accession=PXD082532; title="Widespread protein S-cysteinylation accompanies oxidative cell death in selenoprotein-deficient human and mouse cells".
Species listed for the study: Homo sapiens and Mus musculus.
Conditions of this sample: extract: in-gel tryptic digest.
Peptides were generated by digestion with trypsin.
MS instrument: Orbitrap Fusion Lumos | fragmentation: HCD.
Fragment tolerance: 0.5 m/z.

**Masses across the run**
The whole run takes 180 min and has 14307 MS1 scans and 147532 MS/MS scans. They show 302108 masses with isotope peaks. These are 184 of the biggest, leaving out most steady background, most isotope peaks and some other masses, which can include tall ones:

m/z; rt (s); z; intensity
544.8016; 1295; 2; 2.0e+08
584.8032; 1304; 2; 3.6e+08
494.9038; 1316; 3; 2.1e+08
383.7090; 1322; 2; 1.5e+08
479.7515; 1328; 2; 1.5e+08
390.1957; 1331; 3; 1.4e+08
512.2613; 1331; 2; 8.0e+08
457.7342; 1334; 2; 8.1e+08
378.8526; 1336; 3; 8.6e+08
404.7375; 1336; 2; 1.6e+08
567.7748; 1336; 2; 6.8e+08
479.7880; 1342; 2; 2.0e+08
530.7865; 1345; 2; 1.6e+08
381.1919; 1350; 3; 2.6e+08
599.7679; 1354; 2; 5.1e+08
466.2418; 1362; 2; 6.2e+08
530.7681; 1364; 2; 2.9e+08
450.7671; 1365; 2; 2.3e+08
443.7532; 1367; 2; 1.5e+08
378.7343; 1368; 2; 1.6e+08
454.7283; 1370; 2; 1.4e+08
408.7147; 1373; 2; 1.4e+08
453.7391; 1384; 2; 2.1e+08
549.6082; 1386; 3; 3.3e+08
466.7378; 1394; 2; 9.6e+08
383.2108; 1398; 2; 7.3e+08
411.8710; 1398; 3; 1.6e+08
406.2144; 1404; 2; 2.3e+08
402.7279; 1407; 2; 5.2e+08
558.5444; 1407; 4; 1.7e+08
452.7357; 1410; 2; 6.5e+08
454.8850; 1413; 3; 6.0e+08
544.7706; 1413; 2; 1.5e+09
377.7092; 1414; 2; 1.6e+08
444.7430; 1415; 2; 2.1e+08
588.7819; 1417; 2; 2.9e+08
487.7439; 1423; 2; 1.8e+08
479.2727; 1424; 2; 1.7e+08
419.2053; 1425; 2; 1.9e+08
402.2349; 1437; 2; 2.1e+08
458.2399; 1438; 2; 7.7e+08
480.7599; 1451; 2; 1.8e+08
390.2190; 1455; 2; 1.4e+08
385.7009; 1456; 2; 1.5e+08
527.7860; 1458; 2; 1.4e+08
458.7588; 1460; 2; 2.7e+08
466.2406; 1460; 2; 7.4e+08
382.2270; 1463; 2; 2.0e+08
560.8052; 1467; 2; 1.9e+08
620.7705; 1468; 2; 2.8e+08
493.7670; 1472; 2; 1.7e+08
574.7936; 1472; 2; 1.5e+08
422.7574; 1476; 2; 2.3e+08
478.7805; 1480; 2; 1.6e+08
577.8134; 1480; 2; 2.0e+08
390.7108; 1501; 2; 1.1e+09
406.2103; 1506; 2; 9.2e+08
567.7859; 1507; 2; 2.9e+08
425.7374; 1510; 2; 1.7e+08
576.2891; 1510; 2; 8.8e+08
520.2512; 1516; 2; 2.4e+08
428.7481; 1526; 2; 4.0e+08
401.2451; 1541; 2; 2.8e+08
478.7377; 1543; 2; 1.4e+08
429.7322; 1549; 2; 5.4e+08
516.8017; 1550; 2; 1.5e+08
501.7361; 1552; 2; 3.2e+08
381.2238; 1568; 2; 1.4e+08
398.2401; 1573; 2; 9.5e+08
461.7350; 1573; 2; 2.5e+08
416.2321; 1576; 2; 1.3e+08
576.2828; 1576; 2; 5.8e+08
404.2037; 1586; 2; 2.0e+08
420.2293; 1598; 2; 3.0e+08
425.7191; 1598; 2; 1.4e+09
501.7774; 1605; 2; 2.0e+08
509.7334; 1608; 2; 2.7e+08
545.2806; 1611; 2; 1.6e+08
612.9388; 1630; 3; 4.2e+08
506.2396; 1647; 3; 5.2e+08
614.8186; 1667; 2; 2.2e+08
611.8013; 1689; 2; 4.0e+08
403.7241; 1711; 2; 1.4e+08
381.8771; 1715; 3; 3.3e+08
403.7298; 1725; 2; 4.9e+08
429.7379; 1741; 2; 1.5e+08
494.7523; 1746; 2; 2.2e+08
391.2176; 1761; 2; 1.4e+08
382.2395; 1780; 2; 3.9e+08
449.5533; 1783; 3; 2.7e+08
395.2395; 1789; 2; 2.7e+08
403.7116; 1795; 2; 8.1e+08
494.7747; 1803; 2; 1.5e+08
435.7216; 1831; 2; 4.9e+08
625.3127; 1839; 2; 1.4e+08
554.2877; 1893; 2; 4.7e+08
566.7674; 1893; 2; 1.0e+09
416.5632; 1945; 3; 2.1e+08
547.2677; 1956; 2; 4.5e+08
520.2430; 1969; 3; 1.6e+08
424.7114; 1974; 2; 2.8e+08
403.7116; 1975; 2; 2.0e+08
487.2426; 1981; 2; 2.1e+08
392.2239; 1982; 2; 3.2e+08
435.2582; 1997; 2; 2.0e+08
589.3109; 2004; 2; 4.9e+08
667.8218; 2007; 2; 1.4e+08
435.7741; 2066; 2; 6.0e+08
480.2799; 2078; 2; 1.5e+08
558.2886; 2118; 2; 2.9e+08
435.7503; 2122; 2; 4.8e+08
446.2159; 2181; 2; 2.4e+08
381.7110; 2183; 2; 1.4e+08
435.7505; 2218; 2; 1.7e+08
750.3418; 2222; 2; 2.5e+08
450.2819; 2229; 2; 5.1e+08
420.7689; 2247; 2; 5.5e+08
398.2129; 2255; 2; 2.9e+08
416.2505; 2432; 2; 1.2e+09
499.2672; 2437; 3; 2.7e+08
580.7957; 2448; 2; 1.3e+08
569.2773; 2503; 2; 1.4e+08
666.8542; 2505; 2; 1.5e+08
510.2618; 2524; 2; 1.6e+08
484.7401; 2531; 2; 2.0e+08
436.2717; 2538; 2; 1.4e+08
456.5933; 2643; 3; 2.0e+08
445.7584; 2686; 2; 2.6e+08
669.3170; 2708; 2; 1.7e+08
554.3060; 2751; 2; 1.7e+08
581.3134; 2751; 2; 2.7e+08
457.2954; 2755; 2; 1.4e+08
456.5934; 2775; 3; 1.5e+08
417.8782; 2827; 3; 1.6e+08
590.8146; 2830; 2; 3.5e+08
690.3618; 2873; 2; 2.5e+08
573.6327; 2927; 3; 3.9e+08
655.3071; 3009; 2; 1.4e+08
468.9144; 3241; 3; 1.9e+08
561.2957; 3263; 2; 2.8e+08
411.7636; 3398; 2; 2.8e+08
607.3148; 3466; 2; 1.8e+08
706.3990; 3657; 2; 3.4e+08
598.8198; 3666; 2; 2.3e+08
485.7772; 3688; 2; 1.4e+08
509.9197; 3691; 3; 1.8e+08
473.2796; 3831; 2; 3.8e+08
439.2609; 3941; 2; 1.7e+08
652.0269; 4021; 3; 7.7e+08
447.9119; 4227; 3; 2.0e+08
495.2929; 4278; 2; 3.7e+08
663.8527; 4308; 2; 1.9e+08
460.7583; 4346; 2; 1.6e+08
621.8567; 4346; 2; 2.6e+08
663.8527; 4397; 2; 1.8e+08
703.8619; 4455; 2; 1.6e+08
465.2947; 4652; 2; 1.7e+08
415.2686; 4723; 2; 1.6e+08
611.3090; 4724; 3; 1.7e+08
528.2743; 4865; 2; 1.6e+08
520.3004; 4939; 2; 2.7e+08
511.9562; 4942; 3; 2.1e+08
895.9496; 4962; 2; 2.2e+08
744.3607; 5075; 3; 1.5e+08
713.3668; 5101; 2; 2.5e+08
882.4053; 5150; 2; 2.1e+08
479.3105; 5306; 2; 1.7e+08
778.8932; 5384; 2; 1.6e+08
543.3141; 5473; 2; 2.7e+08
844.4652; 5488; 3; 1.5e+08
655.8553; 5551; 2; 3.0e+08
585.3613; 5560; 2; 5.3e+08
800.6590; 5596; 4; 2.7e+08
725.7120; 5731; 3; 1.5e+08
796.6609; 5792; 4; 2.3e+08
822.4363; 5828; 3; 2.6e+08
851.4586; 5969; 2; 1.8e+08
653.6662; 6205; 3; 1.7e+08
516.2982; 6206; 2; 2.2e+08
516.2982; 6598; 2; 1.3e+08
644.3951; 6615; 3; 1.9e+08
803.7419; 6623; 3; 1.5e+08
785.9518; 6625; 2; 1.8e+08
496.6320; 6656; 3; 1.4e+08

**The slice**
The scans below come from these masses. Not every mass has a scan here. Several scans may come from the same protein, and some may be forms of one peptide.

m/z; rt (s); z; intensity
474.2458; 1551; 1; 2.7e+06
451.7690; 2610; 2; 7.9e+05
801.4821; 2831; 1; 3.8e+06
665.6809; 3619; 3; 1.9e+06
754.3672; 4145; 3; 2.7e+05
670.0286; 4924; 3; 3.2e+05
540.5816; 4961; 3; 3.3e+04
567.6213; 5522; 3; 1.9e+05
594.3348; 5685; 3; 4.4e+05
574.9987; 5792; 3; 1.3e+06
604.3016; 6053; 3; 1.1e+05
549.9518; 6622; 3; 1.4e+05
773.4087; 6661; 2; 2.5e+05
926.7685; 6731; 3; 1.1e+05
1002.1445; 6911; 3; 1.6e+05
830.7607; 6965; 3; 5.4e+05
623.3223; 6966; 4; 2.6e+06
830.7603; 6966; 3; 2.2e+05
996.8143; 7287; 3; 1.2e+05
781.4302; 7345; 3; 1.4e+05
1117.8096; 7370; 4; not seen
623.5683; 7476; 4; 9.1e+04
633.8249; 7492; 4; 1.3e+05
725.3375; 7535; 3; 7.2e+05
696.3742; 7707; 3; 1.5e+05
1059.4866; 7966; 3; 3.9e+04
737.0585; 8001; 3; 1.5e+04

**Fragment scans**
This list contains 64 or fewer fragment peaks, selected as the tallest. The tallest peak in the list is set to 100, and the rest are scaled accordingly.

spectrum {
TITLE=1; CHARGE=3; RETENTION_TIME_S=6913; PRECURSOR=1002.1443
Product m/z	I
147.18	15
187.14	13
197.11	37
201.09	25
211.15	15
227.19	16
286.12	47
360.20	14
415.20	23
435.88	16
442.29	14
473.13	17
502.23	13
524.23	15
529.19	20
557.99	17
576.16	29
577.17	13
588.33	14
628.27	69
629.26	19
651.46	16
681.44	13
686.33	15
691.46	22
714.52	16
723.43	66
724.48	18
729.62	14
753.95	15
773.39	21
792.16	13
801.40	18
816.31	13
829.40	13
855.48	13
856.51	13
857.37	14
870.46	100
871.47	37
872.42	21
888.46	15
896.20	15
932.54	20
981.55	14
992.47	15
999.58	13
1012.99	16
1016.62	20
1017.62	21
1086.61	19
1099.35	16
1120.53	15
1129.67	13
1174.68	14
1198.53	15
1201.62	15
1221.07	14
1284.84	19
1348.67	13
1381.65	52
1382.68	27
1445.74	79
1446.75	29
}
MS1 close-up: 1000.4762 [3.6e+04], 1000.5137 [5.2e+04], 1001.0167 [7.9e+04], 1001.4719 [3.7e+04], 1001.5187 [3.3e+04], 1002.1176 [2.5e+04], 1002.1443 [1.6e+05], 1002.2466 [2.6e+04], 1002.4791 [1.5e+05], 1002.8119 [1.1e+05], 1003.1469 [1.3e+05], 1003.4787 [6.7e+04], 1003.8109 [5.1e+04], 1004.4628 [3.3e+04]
Fragment assignments: y1+ = 147.18; y7+ = 773.39; y8+ = 870.46; y8++ = 435.88; y9+ = 999.58; y10+ = 1086.61; y11+ = 1201.62; y12+ = 1348.67; y13+ = 1445.74; y13++ = 723.43; b3+ = 286.12; b4+ = 415.20; b5+ = 529.19; b6+ = 628.27; b9+ = 1120.53; y4-H2O+ = 442.29; y9-H2O+ = 981.55; b2-H2O+ = 197.11; a2+ = 187.14; b6+ M+1 = 629.26; y8+ M+1 = 871.47; y13+ M+1 = 1446.75
Rank 1: [Acetyl]-TAAENVC[Nethylmaleimide]YTLINVPM[Oxidation]DSEPPSEISLK
P(correct): 99%
Source protein: Coatomer subunit beta (COPB1, P53618, Homo sapiens)

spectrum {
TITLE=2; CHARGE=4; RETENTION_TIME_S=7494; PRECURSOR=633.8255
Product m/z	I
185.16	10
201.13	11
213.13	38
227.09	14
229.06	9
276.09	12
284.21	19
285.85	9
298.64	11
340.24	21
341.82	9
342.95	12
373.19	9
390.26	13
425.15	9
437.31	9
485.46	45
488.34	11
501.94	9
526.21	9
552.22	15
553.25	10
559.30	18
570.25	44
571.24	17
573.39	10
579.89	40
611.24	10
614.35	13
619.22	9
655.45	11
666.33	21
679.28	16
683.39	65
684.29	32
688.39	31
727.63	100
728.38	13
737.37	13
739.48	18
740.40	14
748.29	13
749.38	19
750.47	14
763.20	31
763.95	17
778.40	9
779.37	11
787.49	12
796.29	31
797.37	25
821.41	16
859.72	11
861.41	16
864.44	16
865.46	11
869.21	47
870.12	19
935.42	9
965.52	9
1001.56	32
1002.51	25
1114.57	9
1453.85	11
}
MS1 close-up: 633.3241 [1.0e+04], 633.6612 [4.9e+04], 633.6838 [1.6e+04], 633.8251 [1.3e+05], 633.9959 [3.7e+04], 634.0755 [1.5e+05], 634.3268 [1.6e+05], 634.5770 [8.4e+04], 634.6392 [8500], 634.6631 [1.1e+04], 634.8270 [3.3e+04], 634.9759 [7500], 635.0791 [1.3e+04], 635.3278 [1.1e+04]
Fragment assignments: y2+ = 276.09; y3+ = 390.26; y6+ = 749.38; y7+ = 864.44; y8+ = 1001.56; y9+ = 1114.57; y10++ = 614.35; y11++ = 679.28; y12+ = 1453.85; y12++ = 727.63; y12+++ = 485.46; y13++ = 763.20; y15++ = 869.21; b4+ = 570.25; b4++ = 285.85; b5+ = 683.39; y3-NH3+ = 373.19; b4-H2O+ = 552.22; b5-NH3+ = 666.33; b6-H2O+ = 778.40; b6-NH3+ = 779.37; y15+++ or b10-H2O++ = 579.89; b20+++ or b6+ = 796.29; b4+ M+1 = 571.24; b5+ M+1 = 684.29; y7+ M+1 = 865.46; y8+ M+1 = 1002.51
Rank 1: [Acetyl]-NFEHLIPDAPELIHDFLVNEK
P(correct): 80%
Source protein: Coatomer subunit beta (COPB1, P53618, Homo sapiens), if the peptide is right

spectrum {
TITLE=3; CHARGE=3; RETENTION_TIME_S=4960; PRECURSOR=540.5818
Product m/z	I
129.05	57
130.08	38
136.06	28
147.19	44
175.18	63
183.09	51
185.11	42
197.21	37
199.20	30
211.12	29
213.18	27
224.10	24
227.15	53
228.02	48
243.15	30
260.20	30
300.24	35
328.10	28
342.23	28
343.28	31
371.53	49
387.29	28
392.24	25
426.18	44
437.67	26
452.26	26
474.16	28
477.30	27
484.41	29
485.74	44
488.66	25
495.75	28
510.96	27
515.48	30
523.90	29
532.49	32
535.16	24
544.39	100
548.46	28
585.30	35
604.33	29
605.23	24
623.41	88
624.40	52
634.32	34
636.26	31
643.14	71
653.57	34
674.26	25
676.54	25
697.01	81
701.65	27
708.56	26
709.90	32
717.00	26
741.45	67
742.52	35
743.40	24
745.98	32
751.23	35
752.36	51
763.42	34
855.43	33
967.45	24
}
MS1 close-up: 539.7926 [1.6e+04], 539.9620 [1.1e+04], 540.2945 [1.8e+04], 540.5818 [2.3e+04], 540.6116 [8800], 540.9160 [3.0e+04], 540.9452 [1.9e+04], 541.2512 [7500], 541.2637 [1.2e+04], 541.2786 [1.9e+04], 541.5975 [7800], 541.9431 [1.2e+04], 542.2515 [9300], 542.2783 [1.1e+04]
Fragment assignments: y1+ = 175.18; y5+ = 604.33; y6+ = 741.45; y6++ = 371.53; y8+ = 967.45; y8++ = 484.41; y10++ = 623.41; y11++ = 697.01; b9++ = 544.39; b2-NH3+ = 211.12; a1+ = 129.05; y6+ M+1 = 742.52
Rank 1: [Acetyl]-NAFMM[Oxidation]LIHADQDR
P(correct): 55%
Other candidates: [Acetyl]-NAFM[Oxidation]MLIHADQDR, 25%
The doubt is over which residue is modified.
Source protein: Coatomer subunit beta (COPB1, P53618, Homo sapiens)

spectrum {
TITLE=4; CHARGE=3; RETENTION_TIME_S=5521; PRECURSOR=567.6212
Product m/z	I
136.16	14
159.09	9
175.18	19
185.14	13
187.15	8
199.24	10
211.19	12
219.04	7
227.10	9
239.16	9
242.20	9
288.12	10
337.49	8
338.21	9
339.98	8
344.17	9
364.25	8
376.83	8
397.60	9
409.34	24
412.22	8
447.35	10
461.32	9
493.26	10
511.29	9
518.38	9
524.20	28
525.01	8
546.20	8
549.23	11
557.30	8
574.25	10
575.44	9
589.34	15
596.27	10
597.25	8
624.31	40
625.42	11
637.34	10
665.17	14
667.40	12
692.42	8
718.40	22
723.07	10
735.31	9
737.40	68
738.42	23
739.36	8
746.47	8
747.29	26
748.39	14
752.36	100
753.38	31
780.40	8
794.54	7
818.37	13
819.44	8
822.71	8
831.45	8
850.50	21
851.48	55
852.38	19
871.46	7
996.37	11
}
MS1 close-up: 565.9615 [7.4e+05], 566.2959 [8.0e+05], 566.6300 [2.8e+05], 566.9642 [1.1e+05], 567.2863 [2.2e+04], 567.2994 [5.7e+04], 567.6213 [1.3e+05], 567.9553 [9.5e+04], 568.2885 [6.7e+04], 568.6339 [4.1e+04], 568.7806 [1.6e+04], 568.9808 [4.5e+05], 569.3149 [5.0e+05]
Fragment assignments: y1+ = 175.18; y2+ = 338.21; y3+ = 409.34; y4+ = 524.20; y5+ = 752.36; y5++ = 376.83; y6+ = 851.48; y12++ = 794.54; b3+ = 364.25; b4+ = 493.26; b5+ = 624.31; b6+ = 737.40; b7+ = 850.50; b9++ = 589.34; y5-NH3+ = 735.31; a2+ = 199.24; immonium Y = 136.16; y4+ M+1 = 525.01; b5+ M+1 = 625.42; b6+ M+1 = 738.42; y5+ M+1 = 753.38; y6+ M+1 = 852.38
Rank 1: LLHEMILVC[Nethylmaleimide]DAYR
P(correct): 99%
Source protein: Coatomer subunit beta (COPB1, P53618, Homo sapiens)

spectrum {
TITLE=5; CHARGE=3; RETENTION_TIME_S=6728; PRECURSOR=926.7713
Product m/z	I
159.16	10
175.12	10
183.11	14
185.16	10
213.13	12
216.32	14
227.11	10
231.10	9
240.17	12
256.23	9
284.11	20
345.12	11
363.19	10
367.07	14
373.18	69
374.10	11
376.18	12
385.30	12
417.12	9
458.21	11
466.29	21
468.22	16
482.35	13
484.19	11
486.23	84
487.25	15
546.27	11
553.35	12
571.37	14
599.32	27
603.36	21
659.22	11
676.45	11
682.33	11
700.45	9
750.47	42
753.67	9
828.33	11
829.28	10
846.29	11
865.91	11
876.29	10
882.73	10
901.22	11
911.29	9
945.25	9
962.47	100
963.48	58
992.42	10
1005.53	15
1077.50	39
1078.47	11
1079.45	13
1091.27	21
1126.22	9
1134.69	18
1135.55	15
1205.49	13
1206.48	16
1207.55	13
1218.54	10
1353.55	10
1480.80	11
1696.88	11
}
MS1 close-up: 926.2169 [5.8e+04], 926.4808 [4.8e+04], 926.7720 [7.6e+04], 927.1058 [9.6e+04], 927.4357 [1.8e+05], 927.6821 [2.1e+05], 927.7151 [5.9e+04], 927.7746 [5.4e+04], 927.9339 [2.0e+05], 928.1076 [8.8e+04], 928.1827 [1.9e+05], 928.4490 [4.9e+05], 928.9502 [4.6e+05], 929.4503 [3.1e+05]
Fragment assignments: y1+ = 175.12; y4+ = 376.18; y6+ = 546.27; y7+ = 603.36; y8+ = 750.47; y10+ = 962.47; y11+ = 1077.50; y12+ = 1205.49; y14+ = 1480.80; y16+ = 1696.88; b4+ = 373.18; b5+ = 486.23; b6+ = 599.32; b2-H2O+ = 183.11; b3-H2O+ = 240.17; b5-H2O+ = 468.22; a4+ = 345.12; a5+ = 458.21; a6+ = 571.37; immonium W = 159.16; b4+ M+1 = 374.10; b5+ M+1 = 487.25; y10+ M+1 = 963.48; y11+ M+1 = 1078.47
Rank 1: [Acetyl]-ASGDLIPWTVSEQFQDPDFGGLSGGR
P(correct): 90%
Source protein: RNA cytidine acetyltransferase (NAT10, Q9H0A0, Homo sapiens)

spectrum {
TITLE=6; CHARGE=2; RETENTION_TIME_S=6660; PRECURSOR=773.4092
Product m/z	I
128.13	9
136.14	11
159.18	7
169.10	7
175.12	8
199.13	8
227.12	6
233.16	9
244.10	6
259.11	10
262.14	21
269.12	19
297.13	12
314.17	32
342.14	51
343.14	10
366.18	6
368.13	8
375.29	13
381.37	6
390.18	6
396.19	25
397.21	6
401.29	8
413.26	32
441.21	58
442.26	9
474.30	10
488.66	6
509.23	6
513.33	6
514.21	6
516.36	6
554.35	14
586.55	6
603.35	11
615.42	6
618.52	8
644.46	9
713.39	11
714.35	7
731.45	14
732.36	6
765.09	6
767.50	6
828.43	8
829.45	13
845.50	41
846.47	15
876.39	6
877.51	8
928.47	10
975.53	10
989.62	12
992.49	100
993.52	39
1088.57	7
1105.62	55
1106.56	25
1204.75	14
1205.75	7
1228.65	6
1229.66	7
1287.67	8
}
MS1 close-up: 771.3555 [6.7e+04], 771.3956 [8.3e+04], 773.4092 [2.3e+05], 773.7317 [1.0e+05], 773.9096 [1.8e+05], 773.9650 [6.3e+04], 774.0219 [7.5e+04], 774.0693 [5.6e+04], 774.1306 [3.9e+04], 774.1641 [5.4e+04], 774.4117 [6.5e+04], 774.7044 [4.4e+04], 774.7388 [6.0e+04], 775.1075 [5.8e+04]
Fragment assignments: y1+ = 175.12; y2+ = 262.14; y3+ = 375.29; y4+ = 474.30; y5+ = 603.35; y6+ = 731.45; y6++ = 366.18; y7+ = 845.50; y8+ = 992.49; y9+ = 1105.62; y10+ = 1204.75; b2+ = 342.14; b3+ = 441.21; b4+ = 554.35; y2-H2O+ = 244.10; y6-H2O+ = 713.39; y7-NH3+ = 828.43; y8-NH3+ = 975.53; y9-NH3+ = 1088.57; a2+ = 314.17; a3+ = 413.26; b3+ M+1 = 442.26; y6+ M+1 = 732.36; y7+ M+1 = 846.47; y8+ M+1 = 993.52; y9+ M+1 = 1106.56; y10+ M+1 = 1205.75
Rank 1: C[Nethylmaleimide]LVIFNQEVISR
P(correct): 99%
Source protein: Paired amphipathic helix protein Sin3a (SIN3A, Q96ST3, Homo sapiens)

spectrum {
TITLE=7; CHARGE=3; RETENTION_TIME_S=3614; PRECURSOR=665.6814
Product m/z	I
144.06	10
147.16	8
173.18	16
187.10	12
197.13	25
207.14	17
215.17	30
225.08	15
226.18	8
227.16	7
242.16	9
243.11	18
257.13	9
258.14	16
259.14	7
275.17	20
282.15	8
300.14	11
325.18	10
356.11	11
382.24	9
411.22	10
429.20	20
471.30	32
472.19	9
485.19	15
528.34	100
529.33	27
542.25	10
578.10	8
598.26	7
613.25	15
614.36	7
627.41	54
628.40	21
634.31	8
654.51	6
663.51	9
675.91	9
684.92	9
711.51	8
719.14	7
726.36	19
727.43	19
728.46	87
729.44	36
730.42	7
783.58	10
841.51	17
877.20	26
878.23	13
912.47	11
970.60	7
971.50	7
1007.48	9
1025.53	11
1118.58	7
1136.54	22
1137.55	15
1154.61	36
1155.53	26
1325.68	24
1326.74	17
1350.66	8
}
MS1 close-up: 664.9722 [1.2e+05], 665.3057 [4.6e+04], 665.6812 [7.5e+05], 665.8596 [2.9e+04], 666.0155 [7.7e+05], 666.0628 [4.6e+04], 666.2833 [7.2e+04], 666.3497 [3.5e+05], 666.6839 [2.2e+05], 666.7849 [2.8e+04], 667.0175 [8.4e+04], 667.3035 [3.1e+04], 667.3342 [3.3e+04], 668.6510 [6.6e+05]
Fragment assignments: y1+ = 147.16; y2+ = 275.17; y4+ = 471.30; y5+ = 528.34; y6+ = 627.41; y7+ = 728.46; y8+ = 841.51; y9+ = 970.60; y12+ = 1325.68; y12++ = 663.51; y16++ = 877.20; y17++ = 912.47; b2+ = 243.11; b3+ = 300.14; b4+ = 429.20; b5+ = 542.25; b9+ = 1025.53; b10+ = 1154.61; b10++ = 578.10; b11++ = 634.31; b12++ = 684.92; y2-H2O+ = 257.13; y2-NH3+ = 258.14; y7-NH3+ = 711.51; y12-H2O++ = 654.51; b2-H2O+ = 225.08; b3-H2O+ = 282.15; b4-H2O+ = 411.22; b9-H2O+ = 1007.48; b10-H2O+ = 1136.54; b12-H2O+ = 1350.66; b12-H2O++ = 675.91; a1+ = 144.06; a2+ = 215.17; y4+ M+1 = 472.19; y5+ M+1 = 529.33; y6+ M+1 = 628.40; y7+ M+1 = 729.44; b10-H2O+ M+1 = 1137.55; b10+ M+1 = 1155.53; y12+ M+1 = 1326.74
Rank 1: [Acetyl]-EAGELKPEEEITVGPVQK
P(correct): 35%
Source protein: Coatomer subunit beta (COPB1, P53618, Homo sapiens), if the peptide is right

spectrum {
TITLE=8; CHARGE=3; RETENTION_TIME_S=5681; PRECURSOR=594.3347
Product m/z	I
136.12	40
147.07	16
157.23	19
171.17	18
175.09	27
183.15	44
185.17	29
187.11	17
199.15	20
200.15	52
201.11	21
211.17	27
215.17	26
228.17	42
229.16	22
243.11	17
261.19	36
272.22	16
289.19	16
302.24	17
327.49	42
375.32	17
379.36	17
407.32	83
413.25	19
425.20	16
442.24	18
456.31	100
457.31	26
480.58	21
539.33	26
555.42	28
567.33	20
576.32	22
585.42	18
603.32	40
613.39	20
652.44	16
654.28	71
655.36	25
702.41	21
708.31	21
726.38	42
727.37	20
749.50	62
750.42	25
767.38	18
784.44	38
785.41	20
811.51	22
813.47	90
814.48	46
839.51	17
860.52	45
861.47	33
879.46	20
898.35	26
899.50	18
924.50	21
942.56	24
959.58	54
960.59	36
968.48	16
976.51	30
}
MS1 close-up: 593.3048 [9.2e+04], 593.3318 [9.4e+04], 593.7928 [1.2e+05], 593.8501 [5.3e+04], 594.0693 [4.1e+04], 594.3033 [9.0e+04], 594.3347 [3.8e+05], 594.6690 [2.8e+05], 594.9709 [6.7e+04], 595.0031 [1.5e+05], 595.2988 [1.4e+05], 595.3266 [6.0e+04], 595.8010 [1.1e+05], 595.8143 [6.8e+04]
Fragment assignments: y1+ = 175.09; y4+ = 456.31; y5+ = 603.32; y5++ = 302.24; y7++ = 407.32; y8+ = 942.56; y13++ = 749.50; b3+ = 413.25; b5+ = 613.39; b6+ = 726.38; b7+ = 839.51; b8+ = 968.48; y8-H2O+ = 924.50; y7+ or y14++ = 813.47; y4+ M+1 = 457.31; b6+ M+1 = 727.37
Rank 1: [Acetyl]-LKEAELLEPLM[Oxidation]PAIR
P(correct): 75%
Source protein: Coatomer subunit beta (COPB1, P53618, Homo sapiens), if the peptide is right

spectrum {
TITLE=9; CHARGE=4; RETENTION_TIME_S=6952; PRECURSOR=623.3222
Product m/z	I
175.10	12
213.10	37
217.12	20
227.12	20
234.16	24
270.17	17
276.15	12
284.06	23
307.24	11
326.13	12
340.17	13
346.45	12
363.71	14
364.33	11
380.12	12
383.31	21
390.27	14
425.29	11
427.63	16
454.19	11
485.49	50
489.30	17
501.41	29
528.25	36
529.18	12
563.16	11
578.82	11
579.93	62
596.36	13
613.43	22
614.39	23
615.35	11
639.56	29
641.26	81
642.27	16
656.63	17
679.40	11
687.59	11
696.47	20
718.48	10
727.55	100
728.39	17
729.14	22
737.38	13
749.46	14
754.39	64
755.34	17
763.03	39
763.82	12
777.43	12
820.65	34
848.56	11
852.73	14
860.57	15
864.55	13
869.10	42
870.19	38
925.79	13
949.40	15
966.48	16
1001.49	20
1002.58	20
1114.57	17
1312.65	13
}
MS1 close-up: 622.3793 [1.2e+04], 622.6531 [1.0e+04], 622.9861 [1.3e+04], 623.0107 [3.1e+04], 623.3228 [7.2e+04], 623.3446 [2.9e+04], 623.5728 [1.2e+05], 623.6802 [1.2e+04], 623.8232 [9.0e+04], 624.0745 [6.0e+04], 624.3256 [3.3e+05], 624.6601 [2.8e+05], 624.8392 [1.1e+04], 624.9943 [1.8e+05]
Fragment assignments: y2+ = 276.15; y3+ = 390.27; y4+ = 489.30; y6+ = 749.46; y7+ = 864.55; y8+ = 1001.49; y8++ = 501.41; y9+ = 1114.57; y10++ = 614.39; y12++ = 727.55; y12+++ = 485.49; y13++ = 763.03; y14++ = 820.65; y15++ = 869.10; y15+++ = 579.93; y16++ = 925.79; b4+ = 528.25; b5+ = 641.26; b6+ = 754.39; b8+ = 966.48; b6-NH3+ = 737.38; b8-NH3+ = 949.40; a2+ = 234.16; b4+ M+1 = 529.18; b5+ M+1 = 642.27; b6+ M+1 = 755.34
Rank 1: NFEHLIPDAPELIHDFLVNEK
P(correct): 99%
Source protein: Coatomer subunit beta (COPB1, P53618, Homo sapiens)

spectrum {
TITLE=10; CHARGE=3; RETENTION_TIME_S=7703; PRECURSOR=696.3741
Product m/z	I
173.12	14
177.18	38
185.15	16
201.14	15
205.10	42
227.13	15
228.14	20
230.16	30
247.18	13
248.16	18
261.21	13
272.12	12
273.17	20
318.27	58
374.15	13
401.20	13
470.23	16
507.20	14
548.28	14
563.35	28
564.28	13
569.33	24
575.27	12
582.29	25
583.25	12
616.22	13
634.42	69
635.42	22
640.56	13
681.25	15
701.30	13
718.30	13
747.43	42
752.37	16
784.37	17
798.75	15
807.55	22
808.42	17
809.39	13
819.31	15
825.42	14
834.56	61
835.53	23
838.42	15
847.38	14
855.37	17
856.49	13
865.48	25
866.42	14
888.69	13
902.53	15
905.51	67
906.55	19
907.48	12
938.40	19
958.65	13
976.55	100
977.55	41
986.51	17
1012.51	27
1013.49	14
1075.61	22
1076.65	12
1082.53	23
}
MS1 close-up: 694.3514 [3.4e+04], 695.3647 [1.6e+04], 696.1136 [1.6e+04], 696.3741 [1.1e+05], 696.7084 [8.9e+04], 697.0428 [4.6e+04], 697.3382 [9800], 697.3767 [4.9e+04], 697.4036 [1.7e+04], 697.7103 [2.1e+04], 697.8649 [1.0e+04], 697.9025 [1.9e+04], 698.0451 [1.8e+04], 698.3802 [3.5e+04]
Fragment assignments: y2+ = 248.16; y5+ = 563.35; y6+ = 634.42; y7+ = 747.43; y8+ = 834.56; y9+ = 905.51; y10+ = 976.55; y11+ = 1075.61; b2+ = 205.10; b3+ = 318.27; b7+ = 718.30; b8+ = 865.48; b9+ = 1012.51; y2-H2O+ = 230.16; b8-H2O+ = 847.38; a2+ = 177.18; y5+ M+1 = 564.28; y6+ M+1 = 635.42; y8+ M+1 = 835.53; b8+ M+1 = 866.42; y9+ M+1 = 906.55; y10+ M+1 = 977.55; b9+ M+1 = 1013.49; y11+ M+1 = 1076.65
Rank 1: GFLLDGDFFVAASLATTLTK
P(correct): 99%
Source protein: Coatomer subunit beta (COPB1, P53618, Homo sapiens)

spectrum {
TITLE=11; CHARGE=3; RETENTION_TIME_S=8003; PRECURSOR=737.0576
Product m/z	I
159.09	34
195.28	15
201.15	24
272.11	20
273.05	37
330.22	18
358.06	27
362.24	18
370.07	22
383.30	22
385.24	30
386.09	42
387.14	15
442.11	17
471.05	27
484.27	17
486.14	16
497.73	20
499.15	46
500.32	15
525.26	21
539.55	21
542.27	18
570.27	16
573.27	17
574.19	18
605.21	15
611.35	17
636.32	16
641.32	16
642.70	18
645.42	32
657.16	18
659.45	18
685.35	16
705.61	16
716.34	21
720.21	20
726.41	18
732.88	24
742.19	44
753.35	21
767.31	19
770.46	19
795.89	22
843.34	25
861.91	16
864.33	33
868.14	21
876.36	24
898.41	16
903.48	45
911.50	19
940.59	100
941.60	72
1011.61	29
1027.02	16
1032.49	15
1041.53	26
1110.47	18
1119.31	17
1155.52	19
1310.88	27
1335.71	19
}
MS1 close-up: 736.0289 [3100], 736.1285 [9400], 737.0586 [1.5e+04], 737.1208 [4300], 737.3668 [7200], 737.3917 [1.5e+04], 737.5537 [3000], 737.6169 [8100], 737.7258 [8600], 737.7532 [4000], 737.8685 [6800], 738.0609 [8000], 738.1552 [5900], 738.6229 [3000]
Fragment assignments: y5+ = 645.42; y6+ = 742.19; y7+ = 843.34; y8+ = 940.59; y9+ = 1011.61; y10+ = 1110.47; y13++ = 720.21; y19++ = 1027.02; b2+ = 273.05; b3+ = 386.09; b4+ = 499.15; b5+ = 570.27; b6+ = 657.16; b7+ = 770.46; y17-H2O++ = 903.48; a3+ = 358.06; b3+ M+1 = 387.14; b4+ M+1 = 500.32; y8+ M+1 = 941.60
Rank 1: [Acetyl]-DDLIASILSEVAPTPLDELR
P(correct): 90%
Source protein: 1-phosphatidylinositol 4,5-bisphosphate phosphodiesterase beta-3 (PLCB3, Q01970, Homo sapiens)

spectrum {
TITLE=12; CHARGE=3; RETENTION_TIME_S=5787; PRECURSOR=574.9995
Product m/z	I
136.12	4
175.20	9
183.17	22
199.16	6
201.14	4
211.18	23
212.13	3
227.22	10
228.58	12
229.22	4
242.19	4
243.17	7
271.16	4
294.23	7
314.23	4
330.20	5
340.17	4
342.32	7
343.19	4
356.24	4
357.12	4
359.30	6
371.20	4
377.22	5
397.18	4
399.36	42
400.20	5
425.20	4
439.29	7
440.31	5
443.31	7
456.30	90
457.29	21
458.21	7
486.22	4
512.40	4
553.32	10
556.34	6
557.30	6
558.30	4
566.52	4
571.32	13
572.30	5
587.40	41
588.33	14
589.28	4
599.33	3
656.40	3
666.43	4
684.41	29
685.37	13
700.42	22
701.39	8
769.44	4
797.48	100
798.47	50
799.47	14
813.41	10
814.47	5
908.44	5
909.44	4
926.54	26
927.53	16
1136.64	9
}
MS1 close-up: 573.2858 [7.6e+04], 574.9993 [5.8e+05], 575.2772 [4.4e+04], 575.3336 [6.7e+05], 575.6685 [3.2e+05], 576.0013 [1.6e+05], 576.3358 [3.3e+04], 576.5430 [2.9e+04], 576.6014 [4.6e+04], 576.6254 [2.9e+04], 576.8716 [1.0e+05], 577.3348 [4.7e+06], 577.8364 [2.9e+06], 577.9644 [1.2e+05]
Fragment assignments: y1+ = 175.20; y3+ = 359.30; y4+ = 456.30; y4++ = 228.58; y5+ = 587.40; y5++ = 294.23; y6+ = 700.42; b2+ = 242.19; b3+ = 371.20; b5+ = 571.32; b6+ = 684.41; b9++ = 512.40; b10+ = 1136.64; y2-NH3+ = 271.16; y4-NH3+ = 439.29; b5-H2O+ = 553.32; b6-H2O+ = 666.43; a6+ = 656.40; y7++ or b7++ = 399.36; y7+ or b7+ = 797.48; y8+ or b8+ = 926.54; y4+ M+1 = 457.29; b5+ M+1 = 572.30; y5+ M+1 = 588.33; b6+ M+1 = 685.37; y6+ M+1 = 701.39
Rank 1: LKEAELLEPLMPAIR
P(correct): 99%
Source protein: Coatomer subunit beta (COPB1, P53618, Homo sapiens)

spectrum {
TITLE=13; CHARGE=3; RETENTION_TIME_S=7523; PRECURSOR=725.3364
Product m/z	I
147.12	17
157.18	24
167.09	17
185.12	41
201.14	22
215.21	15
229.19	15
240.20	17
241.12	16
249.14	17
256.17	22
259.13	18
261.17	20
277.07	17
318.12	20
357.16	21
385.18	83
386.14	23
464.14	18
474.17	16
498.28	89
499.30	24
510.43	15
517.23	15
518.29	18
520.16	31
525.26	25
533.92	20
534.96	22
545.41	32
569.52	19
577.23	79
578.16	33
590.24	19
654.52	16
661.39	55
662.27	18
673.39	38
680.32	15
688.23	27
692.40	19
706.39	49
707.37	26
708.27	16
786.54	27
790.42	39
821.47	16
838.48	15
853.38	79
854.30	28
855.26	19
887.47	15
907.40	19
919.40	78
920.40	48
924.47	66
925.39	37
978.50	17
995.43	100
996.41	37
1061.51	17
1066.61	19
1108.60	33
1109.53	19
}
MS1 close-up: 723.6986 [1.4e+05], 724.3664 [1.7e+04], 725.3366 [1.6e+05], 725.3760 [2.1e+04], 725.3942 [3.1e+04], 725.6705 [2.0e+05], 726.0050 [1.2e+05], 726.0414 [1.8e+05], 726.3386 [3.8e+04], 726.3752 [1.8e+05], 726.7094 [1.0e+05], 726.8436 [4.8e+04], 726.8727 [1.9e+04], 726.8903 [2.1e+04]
Fragment assignments: y1+ = 147.12; y2+ = 261.17; y3+ = 318.12; y5+ = 520.16; y6+ = 577.23; y7+ = 706.39; y8+ = 853.38; y9+ = 924.47; y11+ = 1108.60; b2+ = 185.12; b3+ = 256.17; b4+ = 385.18; b7+ = 790.42; b8+ = 919.40; b9+ = 1066.61; b10++ = 590.24; y9-NH3+ = 907.40; b2-H2O+ = 167.09; a2+ = 157.18; a4+ = 357.16; b5+ or y10++ = 498.28; b12++ or b6+ = 661.39; y10+ or y18++ = 995.43; b4+ M+1 = 386.14; y6+ M+1 = 578.16; y7+ M+1 = 707.37; y8+ M+1 = 854.30; b8+ M+1 = 920.40; y9+ M+1 = 925.39; y11+ M+1 = 1109.53
Rank 1: [Acetyl]-AAAEIYEEFLAAFEGSDGNK
P(correct): 85%
Source protein: U2 snRNP-associated SURP motif-containing protein (U2SURP, O15042, Homo sapiens)

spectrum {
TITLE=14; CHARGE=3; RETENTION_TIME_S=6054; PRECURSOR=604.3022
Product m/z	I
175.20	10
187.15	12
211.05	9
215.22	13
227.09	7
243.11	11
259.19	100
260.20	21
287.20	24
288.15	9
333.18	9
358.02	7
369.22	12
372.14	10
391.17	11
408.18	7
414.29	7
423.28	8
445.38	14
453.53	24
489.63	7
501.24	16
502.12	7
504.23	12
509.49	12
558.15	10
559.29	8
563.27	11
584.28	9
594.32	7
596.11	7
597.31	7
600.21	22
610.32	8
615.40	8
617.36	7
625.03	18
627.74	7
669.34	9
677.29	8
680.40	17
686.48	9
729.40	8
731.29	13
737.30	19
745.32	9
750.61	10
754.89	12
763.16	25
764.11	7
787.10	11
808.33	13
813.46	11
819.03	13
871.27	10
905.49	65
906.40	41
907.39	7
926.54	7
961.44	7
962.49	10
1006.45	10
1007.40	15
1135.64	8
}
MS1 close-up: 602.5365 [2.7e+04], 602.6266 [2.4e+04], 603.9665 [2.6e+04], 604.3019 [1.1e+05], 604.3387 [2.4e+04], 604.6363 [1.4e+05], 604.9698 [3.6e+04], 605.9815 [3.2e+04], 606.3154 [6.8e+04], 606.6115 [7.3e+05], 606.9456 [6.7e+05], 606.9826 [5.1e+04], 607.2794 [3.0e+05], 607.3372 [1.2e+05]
Fragment assignments: y1+ = 175.20; y3+ = 501.24; y4+ = 600.21; y5+ = 737.30; y5++ = 369.22; y6+ = 808.33; y7+ = 905.49; y8+ = 1006.45; y8++ = 504.23; y10++ = 625.03; y12++ = 763.16; b2+ = 287.20; b4+ = 563.27; b5+ = 677.29; b13++ = 819.03; b10-H2O++ = 597.31; a2+ = 259.19; y7++ or b7++ = 453.53; y3+ M+1 = 502.12
Rank 1: [Delta:H(2)C(2)]-FLFENQTPAHVYYR
P(correct): 85%
Source protein: U2 snRNP-associated SURP motif-containing protein (U2SURP, O15042, Homo sapiens)

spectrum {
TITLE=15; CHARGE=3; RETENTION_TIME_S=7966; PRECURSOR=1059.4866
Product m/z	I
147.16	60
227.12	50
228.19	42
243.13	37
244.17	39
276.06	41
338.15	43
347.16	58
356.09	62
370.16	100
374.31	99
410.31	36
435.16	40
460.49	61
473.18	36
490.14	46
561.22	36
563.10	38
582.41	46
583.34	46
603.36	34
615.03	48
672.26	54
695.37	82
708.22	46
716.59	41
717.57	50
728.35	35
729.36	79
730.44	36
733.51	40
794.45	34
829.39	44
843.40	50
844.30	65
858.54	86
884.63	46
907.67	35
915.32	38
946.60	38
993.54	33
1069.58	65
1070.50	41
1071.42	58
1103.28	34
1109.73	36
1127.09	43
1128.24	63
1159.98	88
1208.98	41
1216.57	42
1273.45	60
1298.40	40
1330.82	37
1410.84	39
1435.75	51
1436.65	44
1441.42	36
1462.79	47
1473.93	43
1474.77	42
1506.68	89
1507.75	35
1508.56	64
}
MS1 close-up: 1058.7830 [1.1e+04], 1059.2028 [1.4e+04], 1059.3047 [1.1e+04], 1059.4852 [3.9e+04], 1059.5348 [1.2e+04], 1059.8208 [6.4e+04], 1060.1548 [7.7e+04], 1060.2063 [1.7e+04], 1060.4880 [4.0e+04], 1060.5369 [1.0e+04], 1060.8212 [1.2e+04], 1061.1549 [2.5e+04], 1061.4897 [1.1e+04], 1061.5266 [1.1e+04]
Fragment assignments: y1+ = 147.16; y4+ = 435.16; y5+ = 582.41; y6+ = 695.37; y7+ = 858.54; y11+ = 1435.75; y12+ = 1506.68; y23++ = 1410.84; b6+ = 728.35; b7+ = 843.40; b9+ = 1069.58; b10+ = 1216.57; b19++ = 1159.98; b21++ = 1298.40; b9+ M+1 = 1070.50; y11+ M+1 = 1436.65; y12+ M+1 = 1507.75
Rank 1: LQDEELDPEFVQQVADFC[Nethylmaleimide]SYIFSNSK
P(correct): 99%
Source protein: Guanylate-binding protein 1 (GBP1, P32455, Homo sapiens) (or a close relative)

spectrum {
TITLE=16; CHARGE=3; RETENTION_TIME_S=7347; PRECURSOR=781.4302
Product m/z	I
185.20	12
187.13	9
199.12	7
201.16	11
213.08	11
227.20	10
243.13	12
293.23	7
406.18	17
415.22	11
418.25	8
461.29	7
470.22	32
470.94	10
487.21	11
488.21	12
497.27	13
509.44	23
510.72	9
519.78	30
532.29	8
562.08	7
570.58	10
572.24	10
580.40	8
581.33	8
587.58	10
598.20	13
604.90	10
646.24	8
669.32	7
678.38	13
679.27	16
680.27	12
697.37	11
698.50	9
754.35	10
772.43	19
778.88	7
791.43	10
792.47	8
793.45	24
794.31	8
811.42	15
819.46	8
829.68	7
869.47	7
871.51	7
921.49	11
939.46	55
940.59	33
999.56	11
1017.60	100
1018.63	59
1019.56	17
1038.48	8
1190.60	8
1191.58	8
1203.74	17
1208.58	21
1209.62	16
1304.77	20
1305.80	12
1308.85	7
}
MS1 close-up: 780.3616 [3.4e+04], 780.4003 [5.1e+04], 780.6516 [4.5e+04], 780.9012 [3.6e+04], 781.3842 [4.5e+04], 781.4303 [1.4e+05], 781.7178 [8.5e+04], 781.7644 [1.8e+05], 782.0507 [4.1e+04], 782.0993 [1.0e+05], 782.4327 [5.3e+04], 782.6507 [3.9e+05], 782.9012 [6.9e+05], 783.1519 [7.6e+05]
Fragment assignments: y4+ = 418.25; y6+ = 678.38; y7+ = 791.43; y9+ = 1017.60; y9++ = 509.44; y11+ = 1203.74; y12+ = 1304.77; b2+ = 293.23; b4+ = 497.27; b5+ = 598.20; b6+ = 697.37; b7+ = 811.42; b7++ = 406.18; b8+ = 939.46; b8++ = 470.22; b9+ = 1038.48; b9++ = 519.78; b10++ = 570.58; y9-H2O+ = 999.56; b6-H2O+ = 679.27; b7-H2O+ = 793.45; b8-H2O+ = 921.49; b11-H2O+ = 1208.58; b11-H2O++ = 604.90; a6+ = 669.32; b7-H2O+ M+1 = 794.31; b8+ M+1 = 940.59; y9+ M+1 = 1018.63; b11-H2O+ M+1 = 1209.62; y12+ M+1 = 1305.80
Rank 1: [Acetyl]-IHGFTVNQVTSVPELFLTAVK
P(correct): 90%
Source protein: Presequence protease, mitochondrial (PITRM1, Q5JRX3, Homo sapiens)

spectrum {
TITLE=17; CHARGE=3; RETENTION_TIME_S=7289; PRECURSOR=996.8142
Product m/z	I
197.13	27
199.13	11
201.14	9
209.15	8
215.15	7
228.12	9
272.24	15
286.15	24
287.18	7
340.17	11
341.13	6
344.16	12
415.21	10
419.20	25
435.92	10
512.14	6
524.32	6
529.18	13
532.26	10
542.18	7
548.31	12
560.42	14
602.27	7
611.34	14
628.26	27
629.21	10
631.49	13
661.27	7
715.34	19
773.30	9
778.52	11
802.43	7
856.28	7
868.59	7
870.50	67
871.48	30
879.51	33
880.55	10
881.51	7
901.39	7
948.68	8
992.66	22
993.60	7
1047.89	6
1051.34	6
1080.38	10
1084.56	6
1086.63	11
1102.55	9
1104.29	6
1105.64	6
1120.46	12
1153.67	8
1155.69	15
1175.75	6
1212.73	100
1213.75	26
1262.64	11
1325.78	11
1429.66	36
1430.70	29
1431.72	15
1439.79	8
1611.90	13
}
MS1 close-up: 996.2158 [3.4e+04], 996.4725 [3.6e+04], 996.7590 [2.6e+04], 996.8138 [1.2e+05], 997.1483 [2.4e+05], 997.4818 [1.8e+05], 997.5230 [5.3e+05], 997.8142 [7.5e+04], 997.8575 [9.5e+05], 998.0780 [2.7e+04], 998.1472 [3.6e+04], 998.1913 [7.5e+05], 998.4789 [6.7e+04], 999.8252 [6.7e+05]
Against scan 1, the neutral mass is about 15.99 Da lighter. The peaks in common include that scan's b4+, b5+, b6+, b9+, y7+, y8+, y8++ and y10+. Shifted by that mass, divided by the ion's charge: that scan's y13+ to 1429.66, y13++ to 715.34.
Fragment assignments: y7+ = 773.30; y8+ = 870.50; y8++ = 435.92; y10+ = 1086.63; y13+ = 1429.66; y13++ = 715.34; b2+ = 215.15; b3+ = 286.15; b4+ = 415.21; b5+ = 529.18; b6+ = 628.26; b7+ = 856.28; b9+ = 1120.46; b2-H2O+ = 197.13; b5-NH3+ = 512.14; b6-NH3+ = 611.34; b6+ M+1 = 629.21; y8+ M+1 = 871.48; y13+ M+1 = 1430.70
Rank 1: [Acetyl]-TAAENVC[Nethylmaleimide]YTLINVPMDSEPPSEISLK
P(correct): 90%
Source protein: Coatomer subunit beta (COPB1, P53618, Homo sapiens)

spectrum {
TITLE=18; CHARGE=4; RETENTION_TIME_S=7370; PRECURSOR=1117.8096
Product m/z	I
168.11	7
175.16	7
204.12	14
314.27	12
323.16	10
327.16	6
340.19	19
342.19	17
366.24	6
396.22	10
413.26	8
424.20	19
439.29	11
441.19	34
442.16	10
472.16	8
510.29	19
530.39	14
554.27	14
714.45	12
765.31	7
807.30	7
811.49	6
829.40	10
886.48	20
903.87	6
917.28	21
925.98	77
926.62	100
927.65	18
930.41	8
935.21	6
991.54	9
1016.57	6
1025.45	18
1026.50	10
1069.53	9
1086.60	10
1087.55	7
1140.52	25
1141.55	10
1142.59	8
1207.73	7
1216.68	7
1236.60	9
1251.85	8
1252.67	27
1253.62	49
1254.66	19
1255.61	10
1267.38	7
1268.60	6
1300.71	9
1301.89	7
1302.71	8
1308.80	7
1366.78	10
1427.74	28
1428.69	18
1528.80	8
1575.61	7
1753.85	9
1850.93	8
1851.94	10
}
Fragment assignments: y1+ = 175.16; y4+ = 530.39; y5++ = 323.16; y7+ = 829.40; y8+ = 886.48; y10+ = 1086.60; y13+ = 1427.74; y14+ = 1528.80; y16+ = 1753.85; y17+ = 1850.93; y17++ = 925.98; y35+++ = 1267.38; b2+ = 342.19; b3+ = 441.19; b4+ = 554.27; b8+ = 1025.45; b10+ = 1252.67; b22++ = 1253.62; y7-H2O+ = 811.49; y10-NH3+ = 1069.53; b3-NH3+ = 424.20; b23-H2O++ = 1300.71; a2+ = 314.27; a3+ = 413.26; y13++ or y6-H2O+ = 714.45; b3+ M+1 = 442.16; b8+ M+1 = 1026.50; y10+ M+1 = 1087.55; y13+ M+1 = 1428.69; y17+ M+1 = 1851.94
Rank 1: C[Nethylmaleimide]LVIDDQLNILPISSHVATM[Oxidation]EALPPQTPDESLGPSDLELR
P(correct): 90%
Source protein: RNA cytidine acetyltransferase (NAT10, Q9H0A0, Homo sapiens)

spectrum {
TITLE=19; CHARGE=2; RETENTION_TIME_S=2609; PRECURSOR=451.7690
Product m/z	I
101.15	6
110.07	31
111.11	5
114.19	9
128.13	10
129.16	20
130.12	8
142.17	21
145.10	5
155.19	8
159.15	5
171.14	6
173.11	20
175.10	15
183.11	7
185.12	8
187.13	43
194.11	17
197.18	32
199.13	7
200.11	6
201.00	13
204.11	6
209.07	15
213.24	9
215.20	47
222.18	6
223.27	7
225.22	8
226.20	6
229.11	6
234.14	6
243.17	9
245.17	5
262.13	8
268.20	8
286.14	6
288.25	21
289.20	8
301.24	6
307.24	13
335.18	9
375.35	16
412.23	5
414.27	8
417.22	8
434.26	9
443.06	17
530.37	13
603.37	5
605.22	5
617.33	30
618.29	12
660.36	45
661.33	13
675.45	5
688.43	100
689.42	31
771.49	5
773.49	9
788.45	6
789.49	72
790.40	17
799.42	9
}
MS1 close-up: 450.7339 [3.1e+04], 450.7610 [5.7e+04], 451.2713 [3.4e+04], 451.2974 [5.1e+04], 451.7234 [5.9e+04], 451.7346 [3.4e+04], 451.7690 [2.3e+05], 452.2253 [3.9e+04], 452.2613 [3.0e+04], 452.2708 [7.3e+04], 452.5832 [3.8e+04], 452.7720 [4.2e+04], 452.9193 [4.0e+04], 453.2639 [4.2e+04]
Fragment assignments: y1+ = 175.10; y2+ = 288.25; y3+ = 417.22; y4+ = 530.37; y5+ = 617.33; y6+ = 688.43; y7+ = 789.49; b2+ = 215.20; b3+ = 286.14; y7-H2O+ = 771.49; b2-H2O+ = 197.18; b3-H2O+ = 268.20; a2+ = 187.13; precursor-H2O++ = 443.06; y5+ M+1 = 618.29; y6+ M+1 = 689.42; y7+ M+1 = 790.40
Rank 1: ITASLEIR
P(correct): 99%
Source protein: Zinc finger protein 800 (ZNF800, Q2TB10, Homo sapiens)

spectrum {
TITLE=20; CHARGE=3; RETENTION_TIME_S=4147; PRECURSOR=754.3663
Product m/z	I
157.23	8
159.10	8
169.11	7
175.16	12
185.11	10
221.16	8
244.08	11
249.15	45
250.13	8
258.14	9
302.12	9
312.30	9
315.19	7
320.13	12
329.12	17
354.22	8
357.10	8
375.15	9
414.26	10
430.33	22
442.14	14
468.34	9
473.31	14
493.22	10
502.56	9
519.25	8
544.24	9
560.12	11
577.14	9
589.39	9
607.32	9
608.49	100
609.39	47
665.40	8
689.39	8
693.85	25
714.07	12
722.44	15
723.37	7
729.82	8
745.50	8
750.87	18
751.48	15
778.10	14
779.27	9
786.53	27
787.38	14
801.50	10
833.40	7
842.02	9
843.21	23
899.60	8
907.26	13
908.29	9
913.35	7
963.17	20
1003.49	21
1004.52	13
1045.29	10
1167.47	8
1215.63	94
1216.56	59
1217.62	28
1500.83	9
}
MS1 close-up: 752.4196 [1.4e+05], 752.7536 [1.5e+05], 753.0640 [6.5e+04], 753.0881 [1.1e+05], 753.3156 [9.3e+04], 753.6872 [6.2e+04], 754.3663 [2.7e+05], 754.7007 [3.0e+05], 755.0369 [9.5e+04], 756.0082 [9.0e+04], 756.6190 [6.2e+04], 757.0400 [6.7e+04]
Fragment assignments: y1+ = 175.16; y3+ = 375.15; y5+ = 609.39; y6+ = 722.44; y9+ = 1003.49; y9++ = 502.56; y11+ = 1215.63; y11++ = 608.49; y13++ = 693.85; y14+ = 1500.83; y14++ = 750.87; y15++ = 786.53; y16++ = 843.21; b2+ = 249.15; b3+ = 320.13; b5+ = 577.14; b3-H2O+ = 302.12; a2+ = 221.16; y7++ or b4-H2O+ = 430.33; y10++ or b5-NH3+ = 560.12; y6+ M+1 = 723.37; y9+ M+1 = 1004.52; y11+ M+1 = 1216.56
Rank 1: M[Oxidation]TAQELAN[Deamidated]GIPDSGHLYASIR
P(correct): 30%
Source protein: Presequence protease, mitochondrial (PITRM1, Q5JRX3, Homo sapiens), if the peptide is right

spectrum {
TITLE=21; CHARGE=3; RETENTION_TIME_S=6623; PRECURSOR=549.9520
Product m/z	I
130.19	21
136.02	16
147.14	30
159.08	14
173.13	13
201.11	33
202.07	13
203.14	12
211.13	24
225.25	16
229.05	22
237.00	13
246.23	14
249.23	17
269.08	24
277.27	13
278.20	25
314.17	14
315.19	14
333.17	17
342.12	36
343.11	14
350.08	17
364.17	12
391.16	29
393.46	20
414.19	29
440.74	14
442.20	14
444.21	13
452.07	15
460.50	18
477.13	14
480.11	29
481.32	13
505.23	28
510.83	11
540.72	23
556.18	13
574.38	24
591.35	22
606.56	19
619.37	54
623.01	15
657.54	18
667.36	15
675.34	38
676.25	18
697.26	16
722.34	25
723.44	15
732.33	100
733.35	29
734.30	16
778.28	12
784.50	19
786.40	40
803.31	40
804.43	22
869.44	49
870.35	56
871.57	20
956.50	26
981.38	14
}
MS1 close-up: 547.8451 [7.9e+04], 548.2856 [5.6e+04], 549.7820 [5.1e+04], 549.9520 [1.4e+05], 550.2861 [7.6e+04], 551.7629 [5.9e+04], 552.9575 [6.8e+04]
Fragment assignments: y1+ = 147.14; y2+ = 246.23; y3++ = 159.08; y4+ = 414.19; y7+ = 675.34; y8+ = 803.31; b2+ = 342.12; b3+ = 505.23; b4+ = 619.37; b5+ = 732.33; b9++ = 574.38; y8-NH3+ = 786.40; a1+ = 201.11; a2+ = 314.17; a3+ = 477.13; immonium Y = 136.02; y7+ M+1 = 676.25; b5+ M+1 = 733.35; y8+ M+1 = 804.43
Rank 1: C[Nethylmaleimide]IYNLLQSSSPAVK
P(correct): 99%
Source protein: Coatomer subunit beta (COPB1, P53618, Homo sapiens)

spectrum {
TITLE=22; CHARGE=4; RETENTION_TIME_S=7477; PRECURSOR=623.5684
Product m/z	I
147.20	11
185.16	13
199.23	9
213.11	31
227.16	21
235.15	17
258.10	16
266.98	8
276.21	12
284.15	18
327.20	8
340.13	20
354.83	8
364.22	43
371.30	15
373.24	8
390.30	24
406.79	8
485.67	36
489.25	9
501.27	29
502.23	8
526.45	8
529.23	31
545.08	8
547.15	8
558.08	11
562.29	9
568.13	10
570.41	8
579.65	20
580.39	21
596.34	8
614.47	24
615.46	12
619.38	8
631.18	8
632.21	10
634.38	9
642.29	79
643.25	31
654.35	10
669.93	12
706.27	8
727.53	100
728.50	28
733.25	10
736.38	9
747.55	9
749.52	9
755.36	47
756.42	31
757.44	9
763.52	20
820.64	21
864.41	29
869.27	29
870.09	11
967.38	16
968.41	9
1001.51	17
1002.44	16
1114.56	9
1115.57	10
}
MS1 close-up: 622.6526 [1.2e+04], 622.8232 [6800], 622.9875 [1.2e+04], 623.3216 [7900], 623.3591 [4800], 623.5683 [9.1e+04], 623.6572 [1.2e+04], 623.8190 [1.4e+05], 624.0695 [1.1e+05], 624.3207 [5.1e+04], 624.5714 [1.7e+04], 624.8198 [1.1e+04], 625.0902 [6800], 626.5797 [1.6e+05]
Relative to scan 9, this peptide measures about 0.98 Da heavier. Recurring here: scan 9's y7+, y8+, y9+, y10++, y12++, y12+++, y14++ and y15++.
Fragment assignments: y1+ = 147.20; y2+ = 276.21; y3+ = 390.30; y4+ = 489.25; y6+ = 749.52; y7+ = 864.41; y8+ = 1001.51; y9+ = 1114.56; y10++ = 614.47; y12++ = 727.53; y12+++ = 485.67; y14++ = 820.64; y15++ = 869.27; y19++ = 1115.57; b4+ = 529.23; b5+ = 642.29; b6+ = 755.36; b8+ = 967.38; b10++ = 568.13; y2-H2O+ = 258.10; a2+ = 235.15; a3+ = 364.22; y8++ or a4+ = 501.27; precursor-H2O++++ = 619.38; b5+ M+1 = 643.25; b8+ M+1 = 968.41
Rank 1: N[Deamidated]FEHLIPDAPELIHDFLVNEK
P(correct): 95%
Source protein: Coatomer subunit beta (COPB1, P53618, Homo sapiens)

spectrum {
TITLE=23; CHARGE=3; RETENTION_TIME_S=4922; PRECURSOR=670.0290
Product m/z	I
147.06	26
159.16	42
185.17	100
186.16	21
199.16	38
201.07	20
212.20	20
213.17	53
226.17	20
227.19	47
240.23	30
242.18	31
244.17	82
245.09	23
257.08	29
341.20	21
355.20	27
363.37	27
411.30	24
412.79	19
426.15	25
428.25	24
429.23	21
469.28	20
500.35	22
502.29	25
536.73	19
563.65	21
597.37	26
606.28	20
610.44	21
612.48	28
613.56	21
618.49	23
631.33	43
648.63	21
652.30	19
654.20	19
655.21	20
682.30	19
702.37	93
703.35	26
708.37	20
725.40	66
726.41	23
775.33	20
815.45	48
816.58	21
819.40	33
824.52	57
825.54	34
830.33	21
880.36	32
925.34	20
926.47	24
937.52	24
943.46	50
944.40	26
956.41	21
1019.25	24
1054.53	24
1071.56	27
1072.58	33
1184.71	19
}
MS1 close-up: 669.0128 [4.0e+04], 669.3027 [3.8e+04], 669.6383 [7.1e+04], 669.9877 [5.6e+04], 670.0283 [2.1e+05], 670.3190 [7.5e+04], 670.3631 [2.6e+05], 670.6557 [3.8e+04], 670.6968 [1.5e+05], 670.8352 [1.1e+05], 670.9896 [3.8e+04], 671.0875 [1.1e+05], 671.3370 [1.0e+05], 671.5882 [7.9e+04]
Fragment assignments: y1+ = 147.06; y2+ = 244.17; y4+ = 502.29; y5+ = 631.33; y6+ = 702.37; y7+ = 815.45; y8+ = 943.46; y9+ = 1071.56; y10+ = 1184.71; b2+ = 213.17; b4+ = 341.20; b5+ = 469.28; b6+ = 597.37; b7+ = 725.40; b8+ = 824.52; b9+ = 937.52; b12++ = 654.20; y2-H2O+ = 226.17; y2-NH3+ = 227.19; y3-H2O+ = 355.20; y8-NH3+ = 926.47; y9-NH3+ = 1054.53; b7-NH3+ = 708.37; a2+ = 185.17; y6+ M+1 = 703.35; b7+ M+1 = 726.41; y7+ M+1 = 816.58; b8+ M+1 = 825.54; y8+ M+1 = 944.40
Rank 1: LVAGQQQVLQQLAEEEPK
P(correct): 99%
Source protein: 1-phosphatidylinositol 4,5-bisphosphate phosphodiesterase beta-3 (PLCB3, Q01970, Homo sapiens)

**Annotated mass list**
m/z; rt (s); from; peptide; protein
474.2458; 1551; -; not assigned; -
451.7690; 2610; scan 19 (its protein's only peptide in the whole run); ITASLEIR; ZNF800 (rests on one peptide)
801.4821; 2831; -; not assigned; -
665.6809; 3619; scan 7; [Acetyl]-EAGELKPEEEITVGPVQK (only a guess); COPB1, if the peptide is right
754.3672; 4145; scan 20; M[Oxidation]TAQELAN[Deamidated]GIPDSGHLYASIR (only a guess); PITRM1, if the peptide is right
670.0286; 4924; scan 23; LVAGQQQVLQQLAEEEPK; PLCB3
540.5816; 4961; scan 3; [Acetyl]-NAFMM[Oxidation]LIHADQDR (site uncertain); COPB1
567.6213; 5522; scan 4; LLHEMILVC[Nethylmaleimide]DAYR; COPB1
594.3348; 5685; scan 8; [Acetyl]-LKEAELLEPLM[Oxidation]PAIR (uncertain); COPB1, if the peptide is right
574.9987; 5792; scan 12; LKEAELLEPLMPAIR; COPB1
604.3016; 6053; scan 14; [Delta:H(2)C(2)]-FLFENQTPAHVYYR; U2SURP
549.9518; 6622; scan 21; C[Nethylmaleimide]IYNLLQSSSPAVK; COPB1
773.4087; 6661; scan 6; C[Nethylmaleimide]LVIFNQEVISR; SIN3A
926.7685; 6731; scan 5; [Acetyl]-ASGDLIPWTVSEQFQDPDFGGLSGGR; NAT10
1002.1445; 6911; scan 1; [Acetyl]-TAAENVC[Nethylmaleimide]YTLINVPM[Oxidation]DSEPPSEISLK; COPB1
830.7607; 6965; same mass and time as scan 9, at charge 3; NFEHLIPDAPELIHDFLVNEK; COPB1
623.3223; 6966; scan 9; NFEHLIPDAPELIHDFLVNEK; COPB1
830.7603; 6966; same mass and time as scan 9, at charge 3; NFEHLIPDAPELIHDFLVNEK; COPB1
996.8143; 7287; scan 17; [Acetyl]-TAAENVC[Nethylmaleimide]YTLINVPMDSEPPSEISLK; COPB1
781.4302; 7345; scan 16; [Acetyl]-IHGFTVNQVTSVPELFLTAVK; PITRM1
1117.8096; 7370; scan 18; C[Nethylmaleimide]LVIDDQLNILPISSHVATM[Oxidation]EALPPQTPDESLGPSDLELR; NAT10
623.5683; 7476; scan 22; N[Deamidated]FEHLIPDAPELIHDFLVNEK; COPB1
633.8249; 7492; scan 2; [Acetyl]-NFEHLIPDAPELIHDFLVNEK (uncertain); COPB1, if the peptide is right
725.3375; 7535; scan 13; [Acetyl]-AAAEIYEEFLAAFEGSDGNK; U2SURP
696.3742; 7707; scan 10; GFLLDGDFFVAASLATTLTK; COPB1
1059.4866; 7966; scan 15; LQDEELDPEFVQQVADFC[Nethylmaleimide]SYIFSNSK; GBP1 (or a close relative)
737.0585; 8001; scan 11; [Acetyl]-DDLIASILSEVAPTPLDELR; PLCB3

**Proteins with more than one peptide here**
- Scans 1, 3, 4, 9, 10, 12, 17, 21 and 22: 7 peptides of Coatomer subunit beta (COPB1, P53618, Homo sapiens). These scans cover residues 2-27, 94-106, 127-141, 165-185, 192-204, 248-261 and 544-563 of its 953 residues. Scans 2, 7 and 8 may belong here too.
- Scans 5 and 18: 2 peptides of RNA cytidine acetyltransferase (NAT10, Q9H0A0, Homo sapiens). These scans cover residues 197-236 and 600-625 of its 1025 residues.
- Scans 11 and 23: 2 peptides of 1-phosphatidylinositol 4,5-bisphosphate phosphodiesterase beta-3 (PLCB3, Q01970, Homo sapiens). These scans cover residues 939-958 and 1150-1167 of its 1234 residues.
- Scans 13 and 14: 2 peptides of U2 snRNP-associated SURP motif-containing protein (U2SURP, O15042, Homo sapiens). These scans cover residues 112-131 and 461-474 of its 1029 residues.